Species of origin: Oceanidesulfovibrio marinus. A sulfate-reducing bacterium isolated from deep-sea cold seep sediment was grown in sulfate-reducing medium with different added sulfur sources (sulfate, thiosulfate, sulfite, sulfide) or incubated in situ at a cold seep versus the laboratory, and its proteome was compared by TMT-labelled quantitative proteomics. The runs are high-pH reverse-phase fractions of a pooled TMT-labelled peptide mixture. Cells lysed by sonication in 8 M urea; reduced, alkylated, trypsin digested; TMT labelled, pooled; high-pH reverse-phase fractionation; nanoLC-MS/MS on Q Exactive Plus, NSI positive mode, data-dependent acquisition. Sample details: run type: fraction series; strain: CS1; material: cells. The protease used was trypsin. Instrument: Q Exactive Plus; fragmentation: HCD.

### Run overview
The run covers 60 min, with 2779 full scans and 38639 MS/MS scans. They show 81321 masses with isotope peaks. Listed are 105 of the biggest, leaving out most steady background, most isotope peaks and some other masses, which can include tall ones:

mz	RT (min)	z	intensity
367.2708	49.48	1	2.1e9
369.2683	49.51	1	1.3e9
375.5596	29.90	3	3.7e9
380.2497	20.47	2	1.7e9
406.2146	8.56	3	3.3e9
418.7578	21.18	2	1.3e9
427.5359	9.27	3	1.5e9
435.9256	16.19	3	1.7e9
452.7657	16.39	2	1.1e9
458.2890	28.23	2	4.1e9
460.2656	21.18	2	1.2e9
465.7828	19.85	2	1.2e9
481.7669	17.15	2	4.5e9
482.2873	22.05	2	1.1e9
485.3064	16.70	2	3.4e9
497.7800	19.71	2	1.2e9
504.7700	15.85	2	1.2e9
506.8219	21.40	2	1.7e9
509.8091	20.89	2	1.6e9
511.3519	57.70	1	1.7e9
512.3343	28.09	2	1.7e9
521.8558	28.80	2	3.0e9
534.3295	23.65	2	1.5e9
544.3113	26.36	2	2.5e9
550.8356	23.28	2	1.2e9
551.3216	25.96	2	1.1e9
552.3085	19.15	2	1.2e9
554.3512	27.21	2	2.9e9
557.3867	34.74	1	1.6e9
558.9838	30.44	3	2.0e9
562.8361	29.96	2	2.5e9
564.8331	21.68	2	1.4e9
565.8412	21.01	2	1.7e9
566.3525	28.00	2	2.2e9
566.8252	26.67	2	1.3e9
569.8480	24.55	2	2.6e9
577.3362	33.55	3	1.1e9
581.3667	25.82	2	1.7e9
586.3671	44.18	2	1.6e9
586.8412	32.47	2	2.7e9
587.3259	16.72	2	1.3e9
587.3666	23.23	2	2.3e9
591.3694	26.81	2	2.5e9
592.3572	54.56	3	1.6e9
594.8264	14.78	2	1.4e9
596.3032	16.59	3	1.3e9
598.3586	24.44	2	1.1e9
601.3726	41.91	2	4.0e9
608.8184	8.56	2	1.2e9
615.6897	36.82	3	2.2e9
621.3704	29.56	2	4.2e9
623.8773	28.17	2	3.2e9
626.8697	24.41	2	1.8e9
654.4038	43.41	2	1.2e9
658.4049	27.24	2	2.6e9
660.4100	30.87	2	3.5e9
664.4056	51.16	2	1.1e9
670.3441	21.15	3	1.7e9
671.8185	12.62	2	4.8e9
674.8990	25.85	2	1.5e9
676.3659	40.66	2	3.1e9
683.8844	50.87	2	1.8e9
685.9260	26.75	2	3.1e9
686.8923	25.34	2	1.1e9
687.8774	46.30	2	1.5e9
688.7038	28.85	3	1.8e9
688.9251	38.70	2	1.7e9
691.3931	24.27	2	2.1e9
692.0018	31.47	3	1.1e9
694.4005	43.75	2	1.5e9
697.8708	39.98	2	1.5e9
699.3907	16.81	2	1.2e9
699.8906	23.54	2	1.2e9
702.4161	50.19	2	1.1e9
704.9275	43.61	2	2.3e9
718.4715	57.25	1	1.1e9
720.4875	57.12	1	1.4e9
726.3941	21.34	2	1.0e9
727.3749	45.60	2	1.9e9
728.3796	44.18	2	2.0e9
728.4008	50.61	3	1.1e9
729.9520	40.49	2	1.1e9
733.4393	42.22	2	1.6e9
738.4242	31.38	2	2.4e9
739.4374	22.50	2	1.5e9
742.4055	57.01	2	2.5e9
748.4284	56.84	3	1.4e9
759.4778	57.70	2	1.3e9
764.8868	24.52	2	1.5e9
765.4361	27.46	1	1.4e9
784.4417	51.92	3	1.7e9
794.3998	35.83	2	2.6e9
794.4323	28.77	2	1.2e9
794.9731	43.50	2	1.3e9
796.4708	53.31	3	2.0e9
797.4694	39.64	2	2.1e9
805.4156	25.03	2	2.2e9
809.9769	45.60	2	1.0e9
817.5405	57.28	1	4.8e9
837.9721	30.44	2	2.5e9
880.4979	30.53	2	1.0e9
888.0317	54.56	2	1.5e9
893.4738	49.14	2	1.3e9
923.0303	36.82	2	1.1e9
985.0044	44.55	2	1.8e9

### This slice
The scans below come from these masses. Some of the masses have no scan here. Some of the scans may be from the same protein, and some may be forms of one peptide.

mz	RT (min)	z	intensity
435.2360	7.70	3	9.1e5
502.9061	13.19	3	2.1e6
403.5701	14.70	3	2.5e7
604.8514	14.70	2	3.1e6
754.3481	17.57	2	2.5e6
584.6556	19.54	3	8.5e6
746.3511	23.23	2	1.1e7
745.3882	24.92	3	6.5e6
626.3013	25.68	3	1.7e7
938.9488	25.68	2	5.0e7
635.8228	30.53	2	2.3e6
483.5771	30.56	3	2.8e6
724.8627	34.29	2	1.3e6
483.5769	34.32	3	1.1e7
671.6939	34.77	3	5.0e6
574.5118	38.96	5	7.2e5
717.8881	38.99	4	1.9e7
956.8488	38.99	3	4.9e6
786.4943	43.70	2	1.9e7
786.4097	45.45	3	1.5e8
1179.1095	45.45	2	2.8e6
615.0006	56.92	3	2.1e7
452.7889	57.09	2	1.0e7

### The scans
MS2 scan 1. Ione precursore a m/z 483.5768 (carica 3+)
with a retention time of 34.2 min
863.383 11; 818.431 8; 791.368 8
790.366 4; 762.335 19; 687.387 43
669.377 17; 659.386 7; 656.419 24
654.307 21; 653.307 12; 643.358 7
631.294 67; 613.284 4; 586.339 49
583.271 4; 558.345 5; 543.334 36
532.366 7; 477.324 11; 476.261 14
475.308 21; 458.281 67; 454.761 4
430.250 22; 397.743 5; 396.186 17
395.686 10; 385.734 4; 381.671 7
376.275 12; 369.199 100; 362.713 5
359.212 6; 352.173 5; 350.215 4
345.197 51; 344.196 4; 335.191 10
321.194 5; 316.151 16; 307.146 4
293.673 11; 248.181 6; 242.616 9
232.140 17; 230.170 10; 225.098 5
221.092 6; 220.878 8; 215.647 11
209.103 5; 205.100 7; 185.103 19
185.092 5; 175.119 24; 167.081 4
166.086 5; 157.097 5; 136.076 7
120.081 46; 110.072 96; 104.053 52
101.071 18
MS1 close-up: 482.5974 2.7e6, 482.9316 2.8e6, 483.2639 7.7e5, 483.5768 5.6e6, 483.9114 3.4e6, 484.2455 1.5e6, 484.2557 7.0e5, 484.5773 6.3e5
Top candidate: [+229.1629]-N[+0.9840]LQTMFDHGR
Confidence: 99%
Also possible: none in contention
Source protein: fructose-bisphosphate aldolase (E8L03_18205, A0ABX6NJE4)
Labelled peaks: 101.07: imm(Q) | 104.05: imm(M) | 110.07: imm(H) | 120.08: imm(F) | 175.12: y1 | 185.10: y3^2 | 230.17: whole tag | 232.14: y2 | 242.62: y4^2 | 307.15: y5-H2O^2 | 316.15: y5^2 | 345.20: b1 | 352.17: y3-NH3 | 369.20: y3 | 381.67: y6^2 | 458.28: b2 | 558.35: a3 | 586.34: b3 | 613.28: y5-H2O | 631.29: y5 | 669.38: b4-H2O | 687.39: b4 | 762.34: y6 | 818.43: b5 | 863.38: y7

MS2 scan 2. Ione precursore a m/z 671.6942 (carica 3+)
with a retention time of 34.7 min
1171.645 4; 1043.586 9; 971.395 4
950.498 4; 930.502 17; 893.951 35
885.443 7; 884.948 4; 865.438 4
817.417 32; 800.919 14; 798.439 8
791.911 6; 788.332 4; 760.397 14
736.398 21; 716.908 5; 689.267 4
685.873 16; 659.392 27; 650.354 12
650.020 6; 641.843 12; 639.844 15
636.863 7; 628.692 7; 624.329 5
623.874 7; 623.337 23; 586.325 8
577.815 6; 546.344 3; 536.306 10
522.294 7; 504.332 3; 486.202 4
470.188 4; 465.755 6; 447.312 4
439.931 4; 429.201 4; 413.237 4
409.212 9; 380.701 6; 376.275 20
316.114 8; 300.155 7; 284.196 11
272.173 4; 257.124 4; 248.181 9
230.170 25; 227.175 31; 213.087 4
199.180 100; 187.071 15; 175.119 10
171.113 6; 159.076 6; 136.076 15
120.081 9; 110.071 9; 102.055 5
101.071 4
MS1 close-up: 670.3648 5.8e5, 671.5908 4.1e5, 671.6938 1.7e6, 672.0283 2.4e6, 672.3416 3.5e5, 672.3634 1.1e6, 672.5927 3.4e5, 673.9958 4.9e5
Top candidate: LLGEETAQQLLGHSC[+57.0215]K[+229.1629]
Confidence: 99%
Also possible: none in contention
Source protein: fructose-bisphosphate aldolase (E8L03_18205, A0ABX6NJE4)
Labelled peaks: 101.07: imm(Q) | 102.06: imm(E) | 110.07: imm(H) | 159.08: internal GE-CO | 171.11: internal LG | 187.07: internal GE | 199.18: a2 | 227.18: b2 | 230.17: whole tag | 257.12: internal QQ | 284.20: b3 | 300.16: internal LGE | 316.11: internal GEE | 376.28: y1 | 380.70: y4^2 | 409.21: y5^2 | 413.24: b4 | 429.20: internal LGEE | 465.76: y6^2 | 522.29: y7^2 | 536.31: y2 | 577.82: y8-NH3^2 | 586.33: y8^2 | 623.34: y3 | 641.84: y9-NH3^2 | 650.35: y9^2 | 685.87: y10^2 | 736.40: y11^2 | 760.40: y4 | 791.91: y12-H2O^2 | 800.92: y12^2 | 817.42: y5 | 865.44: y13^2 | 884.95: y14-H2O^2 | 885.44: y14-NH3^2 | 893.95: y14^2 | 930.50: y6 | 950.50: y15^2 | 1043.59: y7 | 1171.65: y8

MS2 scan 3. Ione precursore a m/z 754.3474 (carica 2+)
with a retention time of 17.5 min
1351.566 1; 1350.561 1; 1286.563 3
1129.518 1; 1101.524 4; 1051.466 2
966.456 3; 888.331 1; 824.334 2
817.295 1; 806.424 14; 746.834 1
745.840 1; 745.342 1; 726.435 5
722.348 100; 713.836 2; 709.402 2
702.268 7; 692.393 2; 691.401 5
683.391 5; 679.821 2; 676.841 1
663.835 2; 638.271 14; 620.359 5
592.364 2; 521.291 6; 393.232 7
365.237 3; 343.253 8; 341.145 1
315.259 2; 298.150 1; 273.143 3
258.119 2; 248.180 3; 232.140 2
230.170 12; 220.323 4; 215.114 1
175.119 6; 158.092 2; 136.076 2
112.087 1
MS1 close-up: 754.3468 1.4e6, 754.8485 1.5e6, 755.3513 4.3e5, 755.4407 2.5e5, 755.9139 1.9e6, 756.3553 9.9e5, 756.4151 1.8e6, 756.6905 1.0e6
Top candidate: [+229.1629]-YQVAN[+0.9840]C[+57.0215]YM[+15.9949]GR
Confidence: 99%
Also possible: none in contention
Source protein: fructose-bisphosphate aldolase (E8L03_18205, A0ABX6NJE4)
Labelled peaks: 112.09: imm(R-NH3) | 136.08: imm(Y) | 158.09: y1-NH3 | 175.12: y1 | 215.11: y2-NH3 | 230.17: whole tag | 232.14: y2 | 365.24: a1 | 393.23: b1 | 521.29: b2 | 592.36: a3 | 620.36: b3 | 638.27: y5-CH4SO | 691.40: b4 | 702.27: y5 | 722.35: p-CH4SO^2 | 745.34: p-H2O^2 | 745.84: p-H2O^2 isotope | 806.42: b5 | 817.30: y6 | 824.33: y7-CH4SO | 888.33: y7 | 966.46: b6 | 1051.47: y9-CH4SO | 1101.52: a7 | 1129.52: b7

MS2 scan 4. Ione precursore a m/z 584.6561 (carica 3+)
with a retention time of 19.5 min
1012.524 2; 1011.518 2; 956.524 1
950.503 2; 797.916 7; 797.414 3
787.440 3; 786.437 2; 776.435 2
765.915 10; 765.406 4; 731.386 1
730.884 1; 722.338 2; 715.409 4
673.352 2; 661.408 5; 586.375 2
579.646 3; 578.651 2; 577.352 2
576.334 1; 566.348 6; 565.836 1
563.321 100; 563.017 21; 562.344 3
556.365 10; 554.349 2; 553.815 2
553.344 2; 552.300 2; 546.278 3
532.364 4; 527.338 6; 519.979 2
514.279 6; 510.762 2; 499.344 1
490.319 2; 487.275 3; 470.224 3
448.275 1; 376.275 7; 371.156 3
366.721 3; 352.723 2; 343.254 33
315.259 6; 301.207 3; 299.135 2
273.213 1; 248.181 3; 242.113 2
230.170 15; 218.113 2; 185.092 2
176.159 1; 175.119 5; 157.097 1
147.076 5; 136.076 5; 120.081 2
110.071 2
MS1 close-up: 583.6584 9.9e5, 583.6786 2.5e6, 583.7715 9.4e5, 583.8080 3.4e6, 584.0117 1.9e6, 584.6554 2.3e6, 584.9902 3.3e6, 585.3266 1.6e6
Top candidate: [+229.1629]-AFQRPM[+15.9949]DEGVK[+229.1629]
Confidence: 90%
Also possible: none in contention
Source protein: fructose-bisphosphate aldolase (E8L03_18205, A0ABX6NJE4)
Labelled peaks: 120.08: imm(F) | 230.17: whole tag | 273.21: a1 | 301.21: b1 | 366.72: b4^2 | 376.28: y1 | 448.28: b2 | 510.76: y7^2 | 532.36: y3 | 546.28: b7^2 | 563.32: p-CH4SO^3 | 576.33: b3 | 578.65: p-H2O^3 | 661.41: y4 | 715.41: b4-NH3 | 776.44: y5 | 956.52: y7-CH4SO

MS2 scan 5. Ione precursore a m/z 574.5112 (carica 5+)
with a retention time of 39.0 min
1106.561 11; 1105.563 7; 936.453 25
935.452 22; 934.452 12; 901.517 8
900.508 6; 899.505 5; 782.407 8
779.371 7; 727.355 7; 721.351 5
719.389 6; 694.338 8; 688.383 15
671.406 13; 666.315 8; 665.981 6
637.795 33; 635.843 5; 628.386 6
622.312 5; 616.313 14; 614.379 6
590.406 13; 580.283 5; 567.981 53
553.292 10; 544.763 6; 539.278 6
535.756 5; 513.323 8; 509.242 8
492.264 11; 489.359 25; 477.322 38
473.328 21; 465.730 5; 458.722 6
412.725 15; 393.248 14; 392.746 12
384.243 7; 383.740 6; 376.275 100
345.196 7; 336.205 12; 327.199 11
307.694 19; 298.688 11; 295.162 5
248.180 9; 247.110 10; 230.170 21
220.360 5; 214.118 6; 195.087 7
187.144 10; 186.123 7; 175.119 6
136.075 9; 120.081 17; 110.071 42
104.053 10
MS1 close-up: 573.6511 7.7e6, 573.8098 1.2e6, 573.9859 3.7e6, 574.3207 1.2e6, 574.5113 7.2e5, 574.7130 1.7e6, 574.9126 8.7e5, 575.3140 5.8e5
Top candidate: [+229.1629]-DGVDYHTAADLTGQANHLAVTIK[+229.1629]
Confidence: 99%
Also possible: none in contention
Source protein: fructose-bisphosphate aldolase (E8L03_18205, A0ABX6NJE4)
Labelled peaks: 110.07: imm(H) | 136.08: imm(Y) | 230.17: whole tag | 345.20: b1 | 376.28: y1 | 458.72: b6^2 | 489.36: y2 | 509.24: b7^2 | 535.76: b8-H2O^2 | 544.76: b8^2 | 580.28: b9^2 | 590.41: y3 | 616.31: b4 | 637.80: b10^2 | 665.98: b17^3 | 666.32: b17^3 isotope | 694.34: b11^2 | 727.36: b19^3 | 779.37: b5

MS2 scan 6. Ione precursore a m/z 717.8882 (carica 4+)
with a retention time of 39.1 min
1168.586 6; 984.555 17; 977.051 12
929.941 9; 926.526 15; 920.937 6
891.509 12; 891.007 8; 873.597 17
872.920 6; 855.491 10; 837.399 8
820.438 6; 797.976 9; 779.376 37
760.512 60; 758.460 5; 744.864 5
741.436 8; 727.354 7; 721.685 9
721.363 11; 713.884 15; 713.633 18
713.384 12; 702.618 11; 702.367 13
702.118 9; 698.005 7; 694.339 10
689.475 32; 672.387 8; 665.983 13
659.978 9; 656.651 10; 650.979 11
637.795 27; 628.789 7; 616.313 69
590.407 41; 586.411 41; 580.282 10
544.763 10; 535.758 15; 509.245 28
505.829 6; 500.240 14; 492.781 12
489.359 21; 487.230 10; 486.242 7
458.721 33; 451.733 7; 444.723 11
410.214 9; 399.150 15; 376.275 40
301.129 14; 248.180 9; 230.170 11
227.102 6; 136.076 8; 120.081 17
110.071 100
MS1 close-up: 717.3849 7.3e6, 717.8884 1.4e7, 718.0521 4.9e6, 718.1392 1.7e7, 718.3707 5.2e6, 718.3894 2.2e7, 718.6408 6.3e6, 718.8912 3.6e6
Same neutral mass as scan 5, at another charge and at about the same time. The peaks in common include scan 5's b9^2, b10^2, b11^2, b17^3, b19^3, y1, y2 and y3.
Top candidate: [+229.1629]-DGVDYHTAADLTGQANHLAVTIK[+229.1629]
Confidence: 99%
Also possible: none in contention
Source protein: fructose-bisphosphate aldolase (E8L03_18205, A0ABX6NJE4)
Labelled peaks: 110.07: imm(H) | 136.08: imm(Y) | 230.17: whole tag | 301.13: internal YH | 376.28: y1 | 458.72: b6^2 | 489.36: y2 | 500.24: b7-H2O^2 | 505.83: y7^2 | 509.25: b7^2 | 535.76: b8-H2O^2 | 544.76: b8^2 | 580.28: b9^2 | 590.41: y3 | 616.31: b4 | 628.79: b10-H2O^2 | 637.80: b10^2 | 665.98: b17^3 | 689.48: y4 | 694.34: b11^2 | 713.38: p-H2O^4 | 713.63: p-NH3^4 | 713.88: p-NH3^4 isotope | 727.35: b19^3 | 741.44: y12^2 | 744.86: b12^2 | 760.51: y5 | 779.38: b5 | 797.98: y13^2 | 837.40: b14^2 | 855.49: y14^2 | 872.92: b15^2 | 873.60: y6 | 891.01: y15^2 | 891.51: y15^2 isotope | 920.94: b16-H2O^2 | 926.53: y16^2 | 929.94: b16^2 | 977.05: y17^2
Probable co-eluting peptide: [+229.1629]-GITGNM[+15.9949]TFTPEGDPIK[+229.1629] (3+, m/z 718.05): 586.41: y3 | 672.39: b5 | 758.46: y5 | 984.56: y7 | 1168.59: b9

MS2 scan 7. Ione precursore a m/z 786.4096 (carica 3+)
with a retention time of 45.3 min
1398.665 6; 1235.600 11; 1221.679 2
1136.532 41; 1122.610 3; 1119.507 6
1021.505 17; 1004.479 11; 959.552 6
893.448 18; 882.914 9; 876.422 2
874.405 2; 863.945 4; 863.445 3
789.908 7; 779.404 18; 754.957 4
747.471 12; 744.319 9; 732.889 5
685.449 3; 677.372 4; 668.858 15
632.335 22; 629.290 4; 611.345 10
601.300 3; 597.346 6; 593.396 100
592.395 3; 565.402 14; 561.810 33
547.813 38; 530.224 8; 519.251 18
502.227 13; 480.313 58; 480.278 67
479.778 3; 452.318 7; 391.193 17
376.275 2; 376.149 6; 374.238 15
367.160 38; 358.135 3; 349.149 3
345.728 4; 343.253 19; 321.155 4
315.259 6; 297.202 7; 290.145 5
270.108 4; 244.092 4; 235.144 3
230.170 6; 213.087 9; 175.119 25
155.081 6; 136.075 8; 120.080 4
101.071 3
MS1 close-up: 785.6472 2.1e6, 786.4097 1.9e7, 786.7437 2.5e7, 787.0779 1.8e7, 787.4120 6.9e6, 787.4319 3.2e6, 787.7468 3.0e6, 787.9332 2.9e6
Top candidate: [+229.1629]-LHLPGPDYVDQNFLQTDR
Confidence: 99%
Also possible: none in contention
Source protein: fructose-bisphosphate aldolase (E8L03_18205, A0ABX6NJE4)
Labelled peaks: 101.07: imm(Q) | 120.08: imm(F) | 136.08: imm(Y) | 155.08: internal PG | 175.12: y1 | 213.09: internal PD | 230.17: whole tag | 244.09: internal DQ | 270.11: internal GPD | 290.15: y2 | 297.20: b3^2 | 315.26: a1 | 343.25: b1 | 345.73: b4^2 | 358.14: internal DQN | 367.16: internal PGPD | 374.24: b5^2 | 376.15: internal PDY | 391.19: y3 | 452.32: a2 | 480.28: b7^2 | 480.31: b2 | 502.23: y4-NH3 | 519.25: y4 | 530.22: internal PGPDY | 561.81: b8^2 | 565.40: a3 | 593.40: b3 | 611.35: b9^2 | 629.29: internal PGPDYV | 632.34: y5 | 668.86: b10^2 | 732.89: b11^2 | 747.47: b5 | 779.40: y6 | 789.91: b12^2 | 863.45: b13^2 | 863.95: b13^2 isotope | 874.41: y15-NH3^2 | 876.42: y7-NH3 | 882.91: y15^2 | 893.45: y7 | 959.55: b7 | 1004.48: y8-NH3 | 1021.51: y8 | 1119.51: y9-NH3 | 1122.61: b8 | 1136.53: y9 | 1221.68: b9 | 1235.60: y10 | 1398.67: y11

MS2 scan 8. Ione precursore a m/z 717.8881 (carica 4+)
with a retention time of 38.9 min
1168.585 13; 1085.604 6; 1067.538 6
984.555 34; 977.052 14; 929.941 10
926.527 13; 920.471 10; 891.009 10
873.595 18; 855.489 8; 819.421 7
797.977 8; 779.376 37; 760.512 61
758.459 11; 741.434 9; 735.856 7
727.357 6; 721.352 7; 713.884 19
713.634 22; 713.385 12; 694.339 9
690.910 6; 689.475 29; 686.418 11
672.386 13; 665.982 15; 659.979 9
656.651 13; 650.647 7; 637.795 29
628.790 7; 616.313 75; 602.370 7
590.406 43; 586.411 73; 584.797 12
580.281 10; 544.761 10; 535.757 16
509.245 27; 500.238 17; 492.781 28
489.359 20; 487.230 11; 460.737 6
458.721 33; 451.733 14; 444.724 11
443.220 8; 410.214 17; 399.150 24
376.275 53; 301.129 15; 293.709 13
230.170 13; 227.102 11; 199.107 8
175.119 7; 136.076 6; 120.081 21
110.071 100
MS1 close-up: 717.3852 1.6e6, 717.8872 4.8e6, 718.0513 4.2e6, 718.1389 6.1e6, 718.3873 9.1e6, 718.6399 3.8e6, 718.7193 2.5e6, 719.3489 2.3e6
The same precursor as scan 6 and at about the same time. Shared peaks include that scan's y5, y6, y12^2, y13^2, y14^2, y15^2, y16^2 and y17^2.
Top candidate: [+229.1629]-DGVDYHTAADLTGQANHLAVTIK[+229.1629]
Confidence: 99%
Also possible: none in contention
Source protein: fructose-bisphosphate aldolase (E8L03_18205, A0ABX6NJE4)
Labelled peaks: 110.07: imm(H) | 136.08: imm(Y) | 230.17: whole tag | 301.13: internal YH | 376.28: y1 | 458.72: b6^2 | 489.36: y2 | 500.24: b7-H2O^2 | 509.25: b7^2 | 535.76: b8-H2O^2 | 544.76: b8^2 | 580.28: b9^2 | 590.41: y3 | 616.31: b4 | 628.79: b10-H2O^2 | 637.80: b10^2 | 665.98: b17^3 | 689.48: y4 | 690.91: y11^2 | 694.34: b11^2 | 713.39: p-H2O^4 | 713.63: p-NH3^4 | 713.88: p-NH3^4 isotope | 727.36: b19^3 | 735.86: b12-H2O^2 | 741.43: y12^2 | 760.51: y5 | 779.38: b5 | 797.98: y13^2 | 855.49: y14^2 | 873.60: y6 | 891.01: y15^2 | 926.53: y16^2 | 929.94: b16^2 | 977.05: y17^2
Probable co-eluting peptide: [+229.1629]-GITGNM[+15.9949]TFTPEGDPIK[+229.1629] (3+, m/z 718.05): 586.41: y3 | 672.39: b5 | 758.46: y5 | 819.42: b6 | 920.47: b7 | 984.56: y7 | 1067.54: b8 | 1085.60: y8 | 1168.59: b9

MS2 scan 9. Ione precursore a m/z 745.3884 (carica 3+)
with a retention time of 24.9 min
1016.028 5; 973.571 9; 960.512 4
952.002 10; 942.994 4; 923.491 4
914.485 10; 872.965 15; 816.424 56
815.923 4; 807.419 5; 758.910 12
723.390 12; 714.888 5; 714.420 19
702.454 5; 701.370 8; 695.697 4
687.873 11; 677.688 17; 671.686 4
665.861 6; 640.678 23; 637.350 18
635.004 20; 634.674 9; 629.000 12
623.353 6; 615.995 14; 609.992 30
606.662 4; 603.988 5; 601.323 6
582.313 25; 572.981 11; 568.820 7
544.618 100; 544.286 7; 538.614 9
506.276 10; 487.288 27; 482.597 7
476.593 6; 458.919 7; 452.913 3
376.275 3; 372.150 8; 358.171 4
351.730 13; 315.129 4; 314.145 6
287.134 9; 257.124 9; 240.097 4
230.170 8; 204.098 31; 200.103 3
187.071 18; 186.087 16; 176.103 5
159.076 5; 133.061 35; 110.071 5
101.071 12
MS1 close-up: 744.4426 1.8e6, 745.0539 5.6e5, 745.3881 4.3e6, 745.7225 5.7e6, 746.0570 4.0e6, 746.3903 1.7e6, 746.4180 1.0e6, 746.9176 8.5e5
Top candidate: [+229.1629]-K[+229.1629]DGVDYHTAADLTGQAN
Confidence: 99%
Also possible: none in contention
Source protein: fructose-bisphosphate aldolase (E8L03_18205, A0ABX6NJE4)
Labelled peaks: 101.07: imm(Q) | 110.07: imm(H) | 133.06: y1 | 159.08: internal TG | 186.09: y2-H2O | 187.07: y2-NH3 | 200.10: internal QA | 204.10: y2 | 230.17: whole tag | 257.12: internal GQA | 287.13: internal TGQ | 314.15: y3-H2O | 315.13: y3-NH3 | 351.73: b2^2 | 358.17: internal TGQA | 372.15: y4-NH3 | 487.29: b5^2 | 568.82: b6^2 | 637.35: b7^2 | 687.87: b8^2 | 702.45: b2 | 723.39: b9^2 | 758.91: b10^2 | 807.42: b11-H2O^2 | 816.42: b11^2 | 872.97: b12^2 | 914.49: b13-H2O^2 | 923.49: b13^2 | 942.99: b14-H2O^2 | 952.00: b14^2 | 973.57: b5 | 1016.03: b15^2

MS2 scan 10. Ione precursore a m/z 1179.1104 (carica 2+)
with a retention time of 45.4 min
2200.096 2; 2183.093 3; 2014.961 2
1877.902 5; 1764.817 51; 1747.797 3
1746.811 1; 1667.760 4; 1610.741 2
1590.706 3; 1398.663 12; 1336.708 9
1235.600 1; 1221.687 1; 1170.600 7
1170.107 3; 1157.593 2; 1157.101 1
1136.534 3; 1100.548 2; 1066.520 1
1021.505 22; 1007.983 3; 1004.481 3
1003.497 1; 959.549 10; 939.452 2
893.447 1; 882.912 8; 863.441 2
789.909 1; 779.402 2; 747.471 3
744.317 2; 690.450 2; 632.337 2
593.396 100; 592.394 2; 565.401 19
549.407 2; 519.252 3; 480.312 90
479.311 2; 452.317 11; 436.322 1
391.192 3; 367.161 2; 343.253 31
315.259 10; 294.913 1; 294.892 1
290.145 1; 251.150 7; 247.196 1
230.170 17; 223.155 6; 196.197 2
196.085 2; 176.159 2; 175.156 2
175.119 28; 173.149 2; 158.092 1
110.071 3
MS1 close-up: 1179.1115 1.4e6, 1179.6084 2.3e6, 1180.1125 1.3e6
Same neutral mass as scan 7, in a different charge state and at about the same time. Recurring here: that scan's y5, y6, y7, y8, y9, y10, y11 and y15^2.
Top candidate: [+229.1629]-LHLPGPDYVDQNFLQTDR
Confidence: 99%
Also possible: none in contention
Source protein: fructose-bisphosphate aldolase (E8L03_18205, A0ABX6NJE4)
Labelled peaks: 110.07: imm(H) | 158.09: y1-NH3 | 175.12: y1 | 223.16: internal HL-CO | 230.17: whole tag | 251.15: internal HL | 290.15: y2 | 315.26: a1 | 343.25: b1 | 367.16: internal PGPD | 391.19: y3 | 452.32: a2 | 480.31: b2 | 519.25: y4 | 565.40: a3 | 593.40: b3 | 632.34: y5 | 690.45: b4 | 747.47: b5 | 779.40: y6 | 789.91: b12^2 | 863.44: b13^2 | 882.91: y15^2 | 893.45: y7 | 939.45: y16^2 | 959.55: b7 | 1003.50: y8-H2O | 1004.48: y8-NH3 | 1007.98: y17^2 | 1021.51: y8 | 1136.53: y9 | 1170.11: p-H2O^2 | 1170.60: p-NH3^2 | 1221.69: b9 | 1235.60: y10 | 1336.71: b10 | 1398.66: y11 | 1610.74: y13 | 1667.76: y14 | 1746.81: y15-H2O | 1747.80: y15-NH3 | 1764.82: y15 | 1877.90: y16 | 2014.96: y17 | 2183.09: b17

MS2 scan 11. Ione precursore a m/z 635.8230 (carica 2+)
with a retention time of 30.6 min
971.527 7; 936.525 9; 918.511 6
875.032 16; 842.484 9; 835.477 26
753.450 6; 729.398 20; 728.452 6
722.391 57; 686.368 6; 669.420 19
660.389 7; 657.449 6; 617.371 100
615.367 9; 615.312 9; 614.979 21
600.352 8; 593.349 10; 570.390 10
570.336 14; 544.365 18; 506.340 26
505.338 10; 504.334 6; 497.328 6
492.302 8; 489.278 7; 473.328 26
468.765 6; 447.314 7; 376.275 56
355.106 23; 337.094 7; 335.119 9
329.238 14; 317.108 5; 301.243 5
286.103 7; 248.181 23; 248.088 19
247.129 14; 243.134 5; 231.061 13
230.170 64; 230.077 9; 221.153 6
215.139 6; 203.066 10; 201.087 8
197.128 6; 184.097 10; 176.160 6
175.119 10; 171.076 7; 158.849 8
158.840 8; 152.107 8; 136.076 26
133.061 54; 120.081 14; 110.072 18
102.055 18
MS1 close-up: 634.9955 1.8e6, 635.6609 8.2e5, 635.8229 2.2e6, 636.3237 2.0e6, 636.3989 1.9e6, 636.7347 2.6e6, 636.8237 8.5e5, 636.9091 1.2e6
Top candidate: [+229.1629]-VYTELTSDN
Confidence: 99%
Also possible: none in contention
Source protein: fructose-bisphosphate aldolase (E8L03_18205, A0ABX6NJE4)
Labelled peaks: 102.06: imm(E) | 133.06: y1 | 136.08: imm(Y) | 230.08: y2-H2O | 230.17: whole tag | 231.06: y2-NH3 | 248.09: y2 | 301.24: a1 | 317.11: y3-H2O | 329.24: b1 | 335.12: y3 | 492.30: b2 | 593.35: b3 | 722.39: b4 | 835.48: b5 | 918.51: b6-H2O | 936.53: b6

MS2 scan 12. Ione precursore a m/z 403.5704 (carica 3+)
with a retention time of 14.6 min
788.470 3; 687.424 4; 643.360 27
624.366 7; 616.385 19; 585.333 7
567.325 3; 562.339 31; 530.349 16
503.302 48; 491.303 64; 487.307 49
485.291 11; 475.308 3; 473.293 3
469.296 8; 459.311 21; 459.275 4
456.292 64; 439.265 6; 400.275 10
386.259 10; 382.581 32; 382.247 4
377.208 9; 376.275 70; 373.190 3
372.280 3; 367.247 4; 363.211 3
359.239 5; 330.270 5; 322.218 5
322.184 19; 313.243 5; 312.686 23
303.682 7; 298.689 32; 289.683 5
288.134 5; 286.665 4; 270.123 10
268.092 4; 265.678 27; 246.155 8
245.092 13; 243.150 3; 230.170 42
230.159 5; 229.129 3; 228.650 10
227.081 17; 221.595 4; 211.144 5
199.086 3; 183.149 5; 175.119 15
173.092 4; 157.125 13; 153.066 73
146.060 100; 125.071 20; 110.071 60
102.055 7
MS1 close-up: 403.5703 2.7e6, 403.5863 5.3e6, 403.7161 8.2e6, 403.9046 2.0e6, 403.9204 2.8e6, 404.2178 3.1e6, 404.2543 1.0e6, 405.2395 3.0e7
Top candidate: [+229.1629]-GLSHEPLAR
Confidence: 99%
Also possible: none in contention
Source protein: Flavocytochrome c (E8L03_01555, A0ABX6NBZ4)
Labelled peaks: 102.06: imm(E) | 110.07: imm(H) | 175.12: y1 | 228.65: y4^2 | 229.13: y2-NH3 | 230.17: whole tag | 246.16: y2 | 303.68: b4-H2O^2 | 312.69: b4^2 | 359.24: y3 | 372.28: a2 | 377.21: b5^2 | 400.28: b2 | 439.27: y4-NH3 | 456.29: y4 | 459.31: a3 | 469.30: b3-H2O | 487.31: b3 | 567.33: y5-H2O | 585.33: y5 | 624.37: b4

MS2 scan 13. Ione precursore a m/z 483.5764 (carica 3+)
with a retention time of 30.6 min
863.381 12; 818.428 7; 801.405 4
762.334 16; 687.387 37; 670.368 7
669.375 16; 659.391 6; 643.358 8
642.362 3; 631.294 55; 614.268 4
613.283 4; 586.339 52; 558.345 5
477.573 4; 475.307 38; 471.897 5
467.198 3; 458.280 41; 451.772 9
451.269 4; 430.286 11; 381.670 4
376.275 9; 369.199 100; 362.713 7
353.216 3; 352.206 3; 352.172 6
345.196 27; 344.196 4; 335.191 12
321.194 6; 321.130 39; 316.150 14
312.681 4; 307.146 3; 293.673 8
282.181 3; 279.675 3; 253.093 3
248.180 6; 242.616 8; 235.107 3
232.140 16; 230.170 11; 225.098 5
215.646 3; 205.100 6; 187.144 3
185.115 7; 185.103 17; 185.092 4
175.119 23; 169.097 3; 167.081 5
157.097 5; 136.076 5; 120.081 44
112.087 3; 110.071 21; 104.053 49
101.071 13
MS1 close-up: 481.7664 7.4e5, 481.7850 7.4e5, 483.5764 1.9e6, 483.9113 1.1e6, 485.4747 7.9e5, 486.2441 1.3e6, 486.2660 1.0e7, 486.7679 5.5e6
The same precursor as scan 1, but 4 min earlier. Recurring here: that scan's y3, y3^2, y4^2, y5, y5^2, y6, y6^2 and y7.
Top candidate: [+229.1629]-N[+0.9840]LQTMFDHGR
Confidence: 99%
Also possible: none in contention
Source protein: fructose-bisphosphate aldolase (E8L03_18205, A0ABX6NJE4)
Labelled peaks: 101.07: imm(Q) | 104.05: imm(M) | 110.07: imm(H) | 112.09: imm(R-NH3) | 120.08: imm(F) | 175.12: y1 | 185.10: y3^2 | 225.10: internal DH-CO | 230.17: whole tag | 232.14: y2 | 242.62: y4^2 | 253.09: internal DH | 307.15: y5-H2O^2 | 316.15: y5^2 | 345.20: b1 | 352.17: y3-NH3 | 369.20: y3 | 381.67: y6^2 | 430.29: a2 | 458.28: b2 | 467.20: y4-NH3 | 477.57: p-H2O^3 | 558.35: a3 | 586.34: b3 | 613.28: y5-H2O | 614.27: y5-NH3 | 631.29: y5 | 659.39: a4 | 669.38: b4-H2O | 687.39: b4 | 762.33: y6 | 801.41: b5-NH3 | 818.43: b5 | 863.38: y7

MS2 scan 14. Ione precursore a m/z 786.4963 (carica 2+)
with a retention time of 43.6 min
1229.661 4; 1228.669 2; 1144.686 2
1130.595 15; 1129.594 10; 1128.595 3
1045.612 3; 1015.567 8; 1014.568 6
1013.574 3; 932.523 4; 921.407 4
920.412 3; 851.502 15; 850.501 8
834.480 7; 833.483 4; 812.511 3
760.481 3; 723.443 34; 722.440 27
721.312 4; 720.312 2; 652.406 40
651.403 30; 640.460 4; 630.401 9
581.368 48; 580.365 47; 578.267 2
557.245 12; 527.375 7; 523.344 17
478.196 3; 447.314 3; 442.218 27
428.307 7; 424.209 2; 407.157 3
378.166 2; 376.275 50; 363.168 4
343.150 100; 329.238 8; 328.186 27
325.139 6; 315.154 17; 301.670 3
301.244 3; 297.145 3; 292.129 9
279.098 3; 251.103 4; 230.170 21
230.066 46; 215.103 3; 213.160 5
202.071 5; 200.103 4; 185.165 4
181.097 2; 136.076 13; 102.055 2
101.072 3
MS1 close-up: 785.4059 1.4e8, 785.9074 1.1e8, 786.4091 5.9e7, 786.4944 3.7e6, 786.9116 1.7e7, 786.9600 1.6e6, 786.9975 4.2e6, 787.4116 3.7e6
Top candidate: [+229.1629]-VVVLGDAEIAK[+229.1629]
Confidence: 70%
Also possible: none in contention
Source protein: Nitroreductase (DQK91_11950, A0A6P1ZFG6), if the peptide is right
Labelled peaks: 102.06: imm(E) | 230.17: whole tag | 301.24: a1 | 329.24: b1 | 376.28: y1 | 428.31: b2 | 447.31: y2 | 527.38: b3 | 640.46: b4 | 760.48: y5 | 812.51: b6 | 932.52: y7 | 1045.61: y8 | 1144.69: y9

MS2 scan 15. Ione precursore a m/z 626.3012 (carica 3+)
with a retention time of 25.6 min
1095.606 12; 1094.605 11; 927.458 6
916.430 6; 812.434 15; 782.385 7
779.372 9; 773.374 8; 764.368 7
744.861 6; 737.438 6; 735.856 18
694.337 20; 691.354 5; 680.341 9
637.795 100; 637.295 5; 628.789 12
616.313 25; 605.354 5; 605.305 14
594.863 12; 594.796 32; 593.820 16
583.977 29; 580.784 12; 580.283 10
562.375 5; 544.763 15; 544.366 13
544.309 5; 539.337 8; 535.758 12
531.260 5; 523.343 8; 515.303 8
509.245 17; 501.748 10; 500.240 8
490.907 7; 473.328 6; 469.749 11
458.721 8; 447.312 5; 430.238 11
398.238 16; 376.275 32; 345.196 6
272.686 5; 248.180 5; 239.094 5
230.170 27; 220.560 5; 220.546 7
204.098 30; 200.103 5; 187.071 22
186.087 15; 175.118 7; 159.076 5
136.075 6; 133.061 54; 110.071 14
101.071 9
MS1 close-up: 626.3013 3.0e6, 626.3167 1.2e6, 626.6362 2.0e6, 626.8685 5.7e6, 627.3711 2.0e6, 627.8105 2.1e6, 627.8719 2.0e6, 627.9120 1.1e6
Relative to scan 9, this peptide measures about 357.26 Da lighter. Shared peaks include scan 9's y1 and y2. Moved by the same mass, divided by the ion's charge: that scan's b2 to 345.20 (b1 here), b5 to 616.31 (b4 here), b7^2 to 458.72 (b6^2 here), b8^2 to 509.25 (b7^2 here), b9^2 to 544.76 (b8^2 here).
Top candidate: [+229.1629]-DGVDYHTAADLTGQAN
Confidence: 99%
Also possible: none in contention
Source protein: fructose-bisphosphate aldolase (E8L03_18205, A0ABX6NJE4)
Labelled peaks: 101.07: imm(Q) | 110.07: imm(H) | 133.06: y1 | 136.08: imm(Y) | 159.08: internal TG | 186.09: y2-H2O | 187.07: y2-NH3 | 200.10: internal QA | 204.10: y2 | 230.17: whole tag | 345.20: b1 | 458.72: b6^2 | 500.24: b7-H2O^2 | 509.25: b7^2 | 535.76: b8-H2O^2 | 544.76: b8^2 | 580.28: b9^2 | 580.78: b9^2 isotope | 616.31: b4 | 628.79: b10-H2O^2 | 637.80: b10^2 | 694.34: b11^2 | 735.86: b12-H2O^2 | 744.86: b12^2 | 764.37: b13-H2O^2 | 773.37: b13^2 | 779.37: b5 | 916.43: b6

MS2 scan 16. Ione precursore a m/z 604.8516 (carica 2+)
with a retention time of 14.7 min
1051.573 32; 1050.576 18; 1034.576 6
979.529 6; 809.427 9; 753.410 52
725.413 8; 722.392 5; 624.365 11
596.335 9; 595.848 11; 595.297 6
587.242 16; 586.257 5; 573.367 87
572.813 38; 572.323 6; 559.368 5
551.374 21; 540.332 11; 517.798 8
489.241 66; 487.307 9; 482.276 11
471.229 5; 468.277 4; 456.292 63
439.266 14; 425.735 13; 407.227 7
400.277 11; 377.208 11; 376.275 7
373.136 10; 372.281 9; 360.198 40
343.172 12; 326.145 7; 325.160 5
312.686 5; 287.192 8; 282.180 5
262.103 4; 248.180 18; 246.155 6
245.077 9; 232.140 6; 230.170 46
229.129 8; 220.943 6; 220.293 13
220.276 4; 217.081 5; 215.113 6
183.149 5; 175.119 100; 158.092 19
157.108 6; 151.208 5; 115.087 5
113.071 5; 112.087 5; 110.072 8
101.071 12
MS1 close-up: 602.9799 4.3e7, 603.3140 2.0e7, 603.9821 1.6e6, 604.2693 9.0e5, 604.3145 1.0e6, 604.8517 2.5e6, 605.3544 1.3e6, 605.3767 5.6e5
Same neutral mass as scan 12, at another charge and at about the same time. The peaks in common include scan 12's b2, b3, b4, b4^2, b5^2, y1, y2 and y4.
Top candidate: [+229.1629]-GLSHEPLAR
Confidence: 99%
Also possible: none in contention
Source protein: Flavocytochrome c (E8L03_01555, A0ABX6NBZ4)
Labelled peaks: 110.07: imm(H) | 112.09: imm(R-NH3) | 157.11: y1-H2O | 158.09: y1-NH3 | 175.12: y1 | 229.13: y2-NH3 | 230.17: whole tag | 246.16: y2 | 282.18: internal PLA | 287.19: b1 | 312.69: b4^2 | 372.28: a2 | 377.21: b5^2 | 400.28: b2 | 425.74: b6^2 | 439.27: y4-NH3 | 456.29: y4 | 482.28: b7^2 | 487.31: b3 | 517.80: b8^2 | 595.85: p-H2O^2 | 596.34: p-NH3^2 | 624.37: b4 | 722.39: y6 | 725.41: a5 | 753.41: b5 | 809.43: y7 | 1034.58: b8

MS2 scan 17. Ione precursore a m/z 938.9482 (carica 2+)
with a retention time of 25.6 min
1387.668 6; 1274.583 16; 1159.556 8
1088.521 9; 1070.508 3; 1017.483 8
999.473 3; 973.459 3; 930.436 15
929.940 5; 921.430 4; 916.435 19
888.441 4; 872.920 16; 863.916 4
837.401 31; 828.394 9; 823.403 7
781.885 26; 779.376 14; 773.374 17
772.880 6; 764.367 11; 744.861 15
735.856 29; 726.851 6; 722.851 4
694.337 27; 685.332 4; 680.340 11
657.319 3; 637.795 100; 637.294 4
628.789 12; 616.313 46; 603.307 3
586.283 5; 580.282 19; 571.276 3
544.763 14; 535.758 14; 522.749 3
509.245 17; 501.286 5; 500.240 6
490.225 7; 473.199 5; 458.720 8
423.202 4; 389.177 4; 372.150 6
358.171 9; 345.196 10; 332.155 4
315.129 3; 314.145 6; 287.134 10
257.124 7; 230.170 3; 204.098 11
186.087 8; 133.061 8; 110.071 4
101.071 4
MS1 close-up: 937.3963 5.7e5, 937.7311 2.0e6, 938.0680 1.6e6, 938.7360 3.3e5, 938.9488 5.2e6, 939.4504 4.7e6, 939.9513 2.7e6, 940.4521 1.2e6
Same neutral mass as scan 15, in a different charge state and at about the same time. Recurring here: scan 15's b8^2, b9^2, b10^2, b11^2, b12^2, b13^2, y1 and y2.
Top candidate: [+229.1629]-DGVDYHTAADLTGQAN
Confidence: 99%
Also possible: none in contention
Source protein: fructose-bisphosphate aldolase (E8L03_18205, A0ABX6NJE4)
Labelled peaks: 101.07: imm(Q) | 110.07: imm(H) | 133.06: y1 | 186.09: y2-H2O | 204.10: y2 | 230.17: whole tag | 257.12: internal GQA | 287.13: internal TGQ | 314.15: y3-H2O | 315.13: y3-NH3 | 332.16: y3 | 345.20: b1 | 358.17: internal TGQA | 372.15: y4-NH3 | 389.18: y4 | 473.20: y5-NH3 | 490.23: y5 | 501.29: b3 | 535.76: b8-H2O^2 | 544.76: b8^2 | 571.28: b9-H2O^2 | 580.28: b9^2 | 586.28: y6-NH3 | 603.31: y6 | 616.31: b4 | 628.79: b10-H2O^2 | 637.80: b10^2 | 685.33: b11-H2O^2 | 694.34: b11^2 | 735.86: b12-H2O^2 | 744.86: b12^2 | 764.37: b13-H2O^2 | 773.37: b13^2 | 779.38: b5 | 828.39: b14-H2O^2 | 837.40: b14^2 | 863.92: b15-H2O^2 | 872.92: b15^2 | 888.44: a6 | 916.44: b6 | 929.94: p-H2O^2 | 930.44: p-NH3^2 | 999.47: b7-H2O | 1017.48: b7 | 1070.51: b8-H2O | 1088.52: b8 | 1159.56: b9 | 1274.58: b10 | 1387.67: b11

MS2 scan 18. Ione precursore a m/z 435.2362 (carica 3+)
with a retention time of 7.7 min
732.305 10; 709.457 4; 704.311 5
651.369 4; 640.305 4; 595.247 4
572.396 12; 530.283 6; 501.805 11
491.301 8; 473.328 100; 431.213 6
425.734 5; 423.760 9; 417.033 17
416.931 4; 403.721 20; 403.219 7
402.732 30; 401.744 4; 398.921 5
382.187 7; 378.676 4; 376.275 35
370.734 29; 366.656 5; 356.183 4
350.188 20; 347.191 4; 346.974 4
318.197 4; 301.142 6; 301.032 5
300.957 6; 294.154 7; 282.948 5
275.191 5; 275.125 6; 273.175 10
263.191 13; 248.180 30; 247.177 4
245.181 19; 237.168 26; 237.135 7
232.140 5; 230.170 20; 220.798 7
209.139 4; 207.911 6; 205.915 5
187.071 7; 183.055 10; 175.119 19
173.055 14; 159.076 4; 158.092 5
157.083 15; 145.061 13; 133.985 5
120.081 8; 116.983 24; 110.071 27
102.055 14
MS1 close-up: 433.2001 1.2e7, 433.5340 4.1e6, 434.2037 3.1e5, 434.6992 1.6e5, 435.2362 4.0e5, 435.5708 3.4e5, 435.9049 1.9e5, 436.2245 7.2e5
Top candidate: DGEGVHHVPK[+229.1629]
Confidence: 99%
Also possible: none in contention
Source protein: Nitroreductase (DQK91_11950, A0A6P1ZFG6)
Labelled peaks: 102.06: imm(E) | 110.07: imm(H) | 145.06: a2 | 173.06: b2 | 230.17: whole tag | 237.17: y2^2 | 294.15: internal GVH | 366.66: b7^2 | 376.28: y1 | 423.76: y5^2 | 431.21: internal GVHH | 473.33: y2 | 501.81: y7^2 | 572.40: y3 | 595.25: b6 | 704.31: a7 | 709.46: y4 | 732.31: b7

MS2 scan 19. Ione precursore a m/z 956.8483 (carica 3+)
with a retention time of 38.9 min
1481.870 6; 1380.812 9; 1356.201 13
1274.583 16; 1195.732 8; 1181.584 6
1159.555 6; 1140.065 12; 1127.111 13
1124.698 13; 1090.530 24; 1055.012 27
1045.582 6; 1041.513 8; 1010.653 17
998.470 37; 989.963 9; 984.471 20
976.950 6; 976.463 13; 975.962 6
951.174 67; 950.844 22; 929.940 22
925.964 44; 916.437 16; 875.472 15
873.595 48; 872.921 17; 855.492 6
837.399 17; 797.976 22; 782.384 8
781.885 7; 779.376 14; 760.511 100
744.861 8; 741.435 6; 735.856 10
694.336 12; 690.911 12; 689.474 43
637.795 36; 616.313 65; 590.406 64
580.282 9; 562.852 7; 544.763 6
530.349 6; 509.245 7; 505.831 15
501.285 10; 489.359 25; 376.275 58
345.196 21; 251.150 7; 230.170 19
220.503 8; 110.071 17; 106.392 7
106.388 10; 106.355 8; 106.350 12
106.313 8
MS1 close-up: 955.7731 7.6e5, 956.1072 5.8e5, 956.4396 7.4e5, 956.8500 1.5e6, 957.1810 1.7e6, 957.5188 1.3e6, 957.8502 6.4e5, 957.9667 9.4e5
The same neutral mass as scan 8, in a different charge state and at about the same time. Shared peaks include that scan's y3, y4, y5, y6, y11^2, y12^2, y13^2 and y14^2.
Top candidate: [+229.1629]-DGVDYHTAADLTGQANHLAVTIK[+229.1629]
Confidence: 99%
Also possible: none in contention
Source protein: fructose-bisphosphate aldolase (E8L03_18205, A0ABX6NJE4)
Labelled peaks: 110.07: imm(H) | 230.17: whole tag | 251.15: internal HL | 345.20: b1 | 376.28: y1 | 489.36: y2 | 501.29: b3 | 505.83: y7^2 | 509.25: b7^2 | 544.76: b8^2 | 562.85: y8^2 | 580.28: b9^2 | 590.41: y3 | 616.31: b4 | 637.80: b10^2 | 689.47: y4 | 690.91: y11^2 | 694.34: b11^2 | 735.86: b12-H2O^2 | 741.44: y12^2 | 744.86: b12^2 | 760.51: y5 | 779.38: b5 | 797.98: y13^2 | 837.40: b14^2 | 855.49: y14^2 | 872.92: b15^2 | 873.60: y6 | 916.44: b6 | 929.94: b16^2 | 950.84: p-H2O^3 | 951.17: p-NH3^3 | 989.96: b17-NH3^2 | 998.47: b17^2 | 1010.65: y7 | 1045.58: y18^2 | 1055.01: b18^2 | 1090.53: b19^2 | 1124.70: y8 | 1127.11: y19^2 | 1140.07: b20^2 | 1159.56: b9 | 1181.58: b21-H2O^2 | 1195.73: y9 | 1274.58: b10 | 1380.81: y11 | 1481.87: y12

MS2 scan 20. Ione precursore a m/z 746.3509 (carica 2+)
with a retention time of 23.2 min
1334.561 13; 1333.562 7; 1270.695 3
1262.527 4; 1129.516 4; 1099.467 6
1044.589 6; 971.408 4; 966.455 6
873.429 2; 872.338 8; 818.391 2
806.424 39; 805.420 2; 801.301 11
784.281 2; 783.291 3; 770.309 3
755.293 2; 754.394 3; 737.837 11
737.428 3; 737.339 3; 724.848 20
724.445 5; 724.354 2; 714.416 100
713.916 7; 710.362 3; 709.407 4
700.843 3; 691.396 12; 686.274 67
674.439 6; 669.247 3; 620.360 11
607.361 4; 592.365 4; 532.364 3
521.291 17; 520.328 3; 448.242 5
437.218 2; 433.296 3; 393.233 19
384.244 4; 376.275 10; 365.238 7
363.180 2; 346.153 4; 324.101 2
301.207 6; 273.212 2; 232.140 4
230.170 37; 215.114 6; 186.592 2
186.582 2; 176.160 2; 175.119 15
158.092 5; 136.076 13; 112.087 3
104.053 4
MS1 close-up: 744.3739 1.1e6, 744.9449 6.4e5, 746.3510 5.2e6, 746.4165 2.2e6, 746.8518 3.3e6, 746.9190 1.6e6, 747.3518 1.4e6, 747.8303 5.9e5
Compared with scan 3, this peptide measures about 15.99 Da lighter. Recurring here: that scan's b2, b3, b4, b5, b6, b7, y1 and y2. Moved by the same mass: scan 3's y5 to 686.27, y6 to 801.30, y7 to 872.34.
Top candidate: [+229.1629]-YQVAN[+0.9840]C[+57.0215]YMGR
Confidence: 99%
Also possible: none in contention
Source protein: fructose-bisphosphate aldolase (E8L03_18205, A0ABX6NJE4)
Labelled peaks: 104.05: imm(M) | 112.09: imm(R-NH3) | 136.08: imm(Y) | 158.09: y1-NH3 | 175.12: y1 | 215.11: y2-NH3 | 230.17: whole tag | 232.14: y2 | 324.10: internal C[+57.0215]Y | 346.15: y3-NH3 | 363.18: y3 | 365.24: a1 | 393.23: b1 | 521.29: b2 | 592.37: a3 | 620.36: b3 | 669.25: y5-NH3 | 686.27: y5 | 691.40: b4 | 737.34: p-H2O^2 | 737.84: p-NH3^2 | 784.28: y6-NH3 | 801.30: y6 | 806.42: b5 | 872.34: y7 | 966.46: b6 | 971.41: y8 | 1099.47: y9 | 1129.52: b7

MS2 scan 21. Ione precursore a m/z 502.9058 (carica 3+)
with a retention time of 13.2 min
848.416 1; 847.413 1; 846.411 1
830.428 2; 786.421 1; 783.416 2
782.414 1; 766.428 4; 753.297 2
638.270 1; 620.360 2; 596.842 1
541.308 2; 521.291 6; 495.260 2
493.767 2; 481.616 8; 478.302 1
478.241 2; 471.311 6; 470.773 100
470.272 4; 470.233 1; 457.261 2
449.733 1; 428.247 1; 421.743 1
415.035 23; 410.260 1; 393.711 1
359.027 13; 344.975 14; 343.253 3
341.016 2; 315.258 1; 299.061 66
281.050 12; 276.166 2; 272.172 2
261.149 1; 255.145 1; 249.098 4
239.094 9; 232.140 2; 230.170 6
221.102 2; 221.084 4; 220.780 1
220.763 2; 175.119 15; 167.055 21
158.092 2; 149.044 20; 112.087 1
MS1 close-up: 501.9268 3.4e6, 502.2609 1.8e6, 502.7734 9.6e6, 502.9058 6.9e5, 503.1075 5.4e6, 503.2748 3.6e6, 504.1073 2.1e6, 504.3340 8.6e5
Compared with scan 3, this peptide measures about 0.98 Da lighter. Recurring here: scan 3's b2, b3, y1 and y2.
Top candidate: [+229.1629]-YQVANC[+57.0215]YM[+15.9949]GR
Confidence: 90%
Also possible: none in contention
Source protein: fructose-bisphosphate aldolase (E8L03_18205, A0ABX6NJE4)
Labelled peaks: 112.09: imm(R-NH3) | 158.09: y1-NH3 | 175.12: y1 | 230.17: whole tag | 232.14: y2 | 478.24: y4-CH4SO | 521.29: b2 | 620.36: b3 | 638.27: y5-CH4SO

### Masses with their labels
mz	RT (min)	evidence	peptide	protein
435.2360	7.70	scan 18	DGEGVHHVPK[+229.1629]	Nitroreductase (A0A6P1ZFG6)
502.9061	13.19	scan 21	[+229.1629]-YQVANC[+57.0215]YM[+15.9949]GR	fructose-bisphosphate aldolase (A0ABX6NJE4)
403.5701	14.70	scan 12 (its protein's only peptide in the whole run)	[+229.1629]-GLSHEPLAR	Flavocytochrome c (A0ABX6NBZ4) (rests on one peptide)
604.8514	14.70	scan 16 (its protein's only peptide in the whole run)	[+229.1629]-GLSHEPLAR	Flavocytochrome c (A0ABX6NBZ4) (rests on one peptide)
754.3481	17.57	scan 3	[+229.1629]-YQVAN[+0.9840]C[+57.0215]YM[+15.9949]GR	fructose-bisphosphate aldolase (A0ABX6NJE4)
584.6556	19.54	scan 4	[+229.1629]-AFQRPM[+15.9949]DEGVK[+229.1629]	fructose-bisphosphate aldolase (A0ABX6NJE4)
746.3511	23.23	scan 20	[+229.1629]-YQVAN[+0.9840]C[+57.0215]YMGR	fructose-bisphosphate aldolase (A0ABX6NJE4)
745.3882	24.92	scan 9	[+229.1629]-K[+229.1629]DGVDYHTAADLTGQAN	fructose-bisphosphate aldolase (A0ABX6NJE4)
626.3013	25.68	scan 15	[+229.1629]-DGVDYHTAADLTGQAN	fructose-bisphosphate aldolase (A0ABX6NJE4)
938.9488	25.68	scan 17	[+229.1629]-DGVDYHTAADLTGQAN	fructose-bisphosphate aldolase (A0ABX6NJE4)
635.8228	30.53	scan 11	[+229.1629]-VYTELTSDN	fructose-bisphosphate aldolase (A0ABX6NJE4)
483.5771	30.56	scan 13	[+229.1629]-N[+0.9840]LQTMFDHGR	fructose-bisphosphate aldolase (A0ABX6NJE4)
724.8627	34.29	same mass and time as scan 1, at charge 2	[+229.1629]-N[+0.9840]LQTMFDHGR	fructose-bisphosphate aldolase (A0ABX6NJE4)
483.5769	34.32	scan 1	[+229.1629]-N[+0.9840]LQTMFDHGR	fructose-bisphosphate aldolase (A0ABX6NJE4)
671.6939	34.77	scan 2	LLGEETAQQLLGHSC[+57.0215]K[+229.1629]	fructose-bisphosphate aldolase (A0ABX6NJE4)
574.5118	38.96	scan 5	[+229.1629]-DGVDYHTAADLTGQANHLAVTIK[+229.1629]	fructose-bisphosphate aldolase (A0ABX6NJE4)
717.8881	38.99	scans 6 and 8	[+229.1629]-DGVDYHTAADLTGQANHLAVTIK[+229.1629]	fructose-bisphosphate aldolase (A0ABX6NJE4)
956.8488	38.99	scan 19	[+229.1629]-DGVDYHTAADLTGQANHLAVTIK[+229.1629]	fructose-bisphosphate aldolase (A0ABX6NJE4)
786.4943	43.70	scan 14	[+229.1629]-VVVLGDAEIAK[+229.1629] (uncertain)	Nitroreductase (A0A6P1ZFG6), if the peptide is right
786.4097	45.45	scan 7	[+229.1629]-LHLPGPDYVDQNFLQTDR	fructose-bisphosphate aldolase (A0ABX6NJE4)
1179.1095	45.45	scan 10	[+229.1629]-LHLPGPDYVDQNFLQTDR	fructose-bisphosphate aldolase (A0ABX6NJE4)
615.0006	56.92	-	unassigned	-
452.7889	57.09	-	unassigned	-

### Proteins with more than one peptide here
- Scans 1, 2, 3, 4, 5, 6, 7, 8, 9, 10, 11, 13, 15, 17, 19, 20 and 21: 9 peptides of fructose-bisphosphate aldolase (E8L03_18205, A0ABX6NJE4). These scans cover residues 7-22, 29-46, 53-62, 210-233, 260-268, 275-284 and 323-333 of its 350 residues.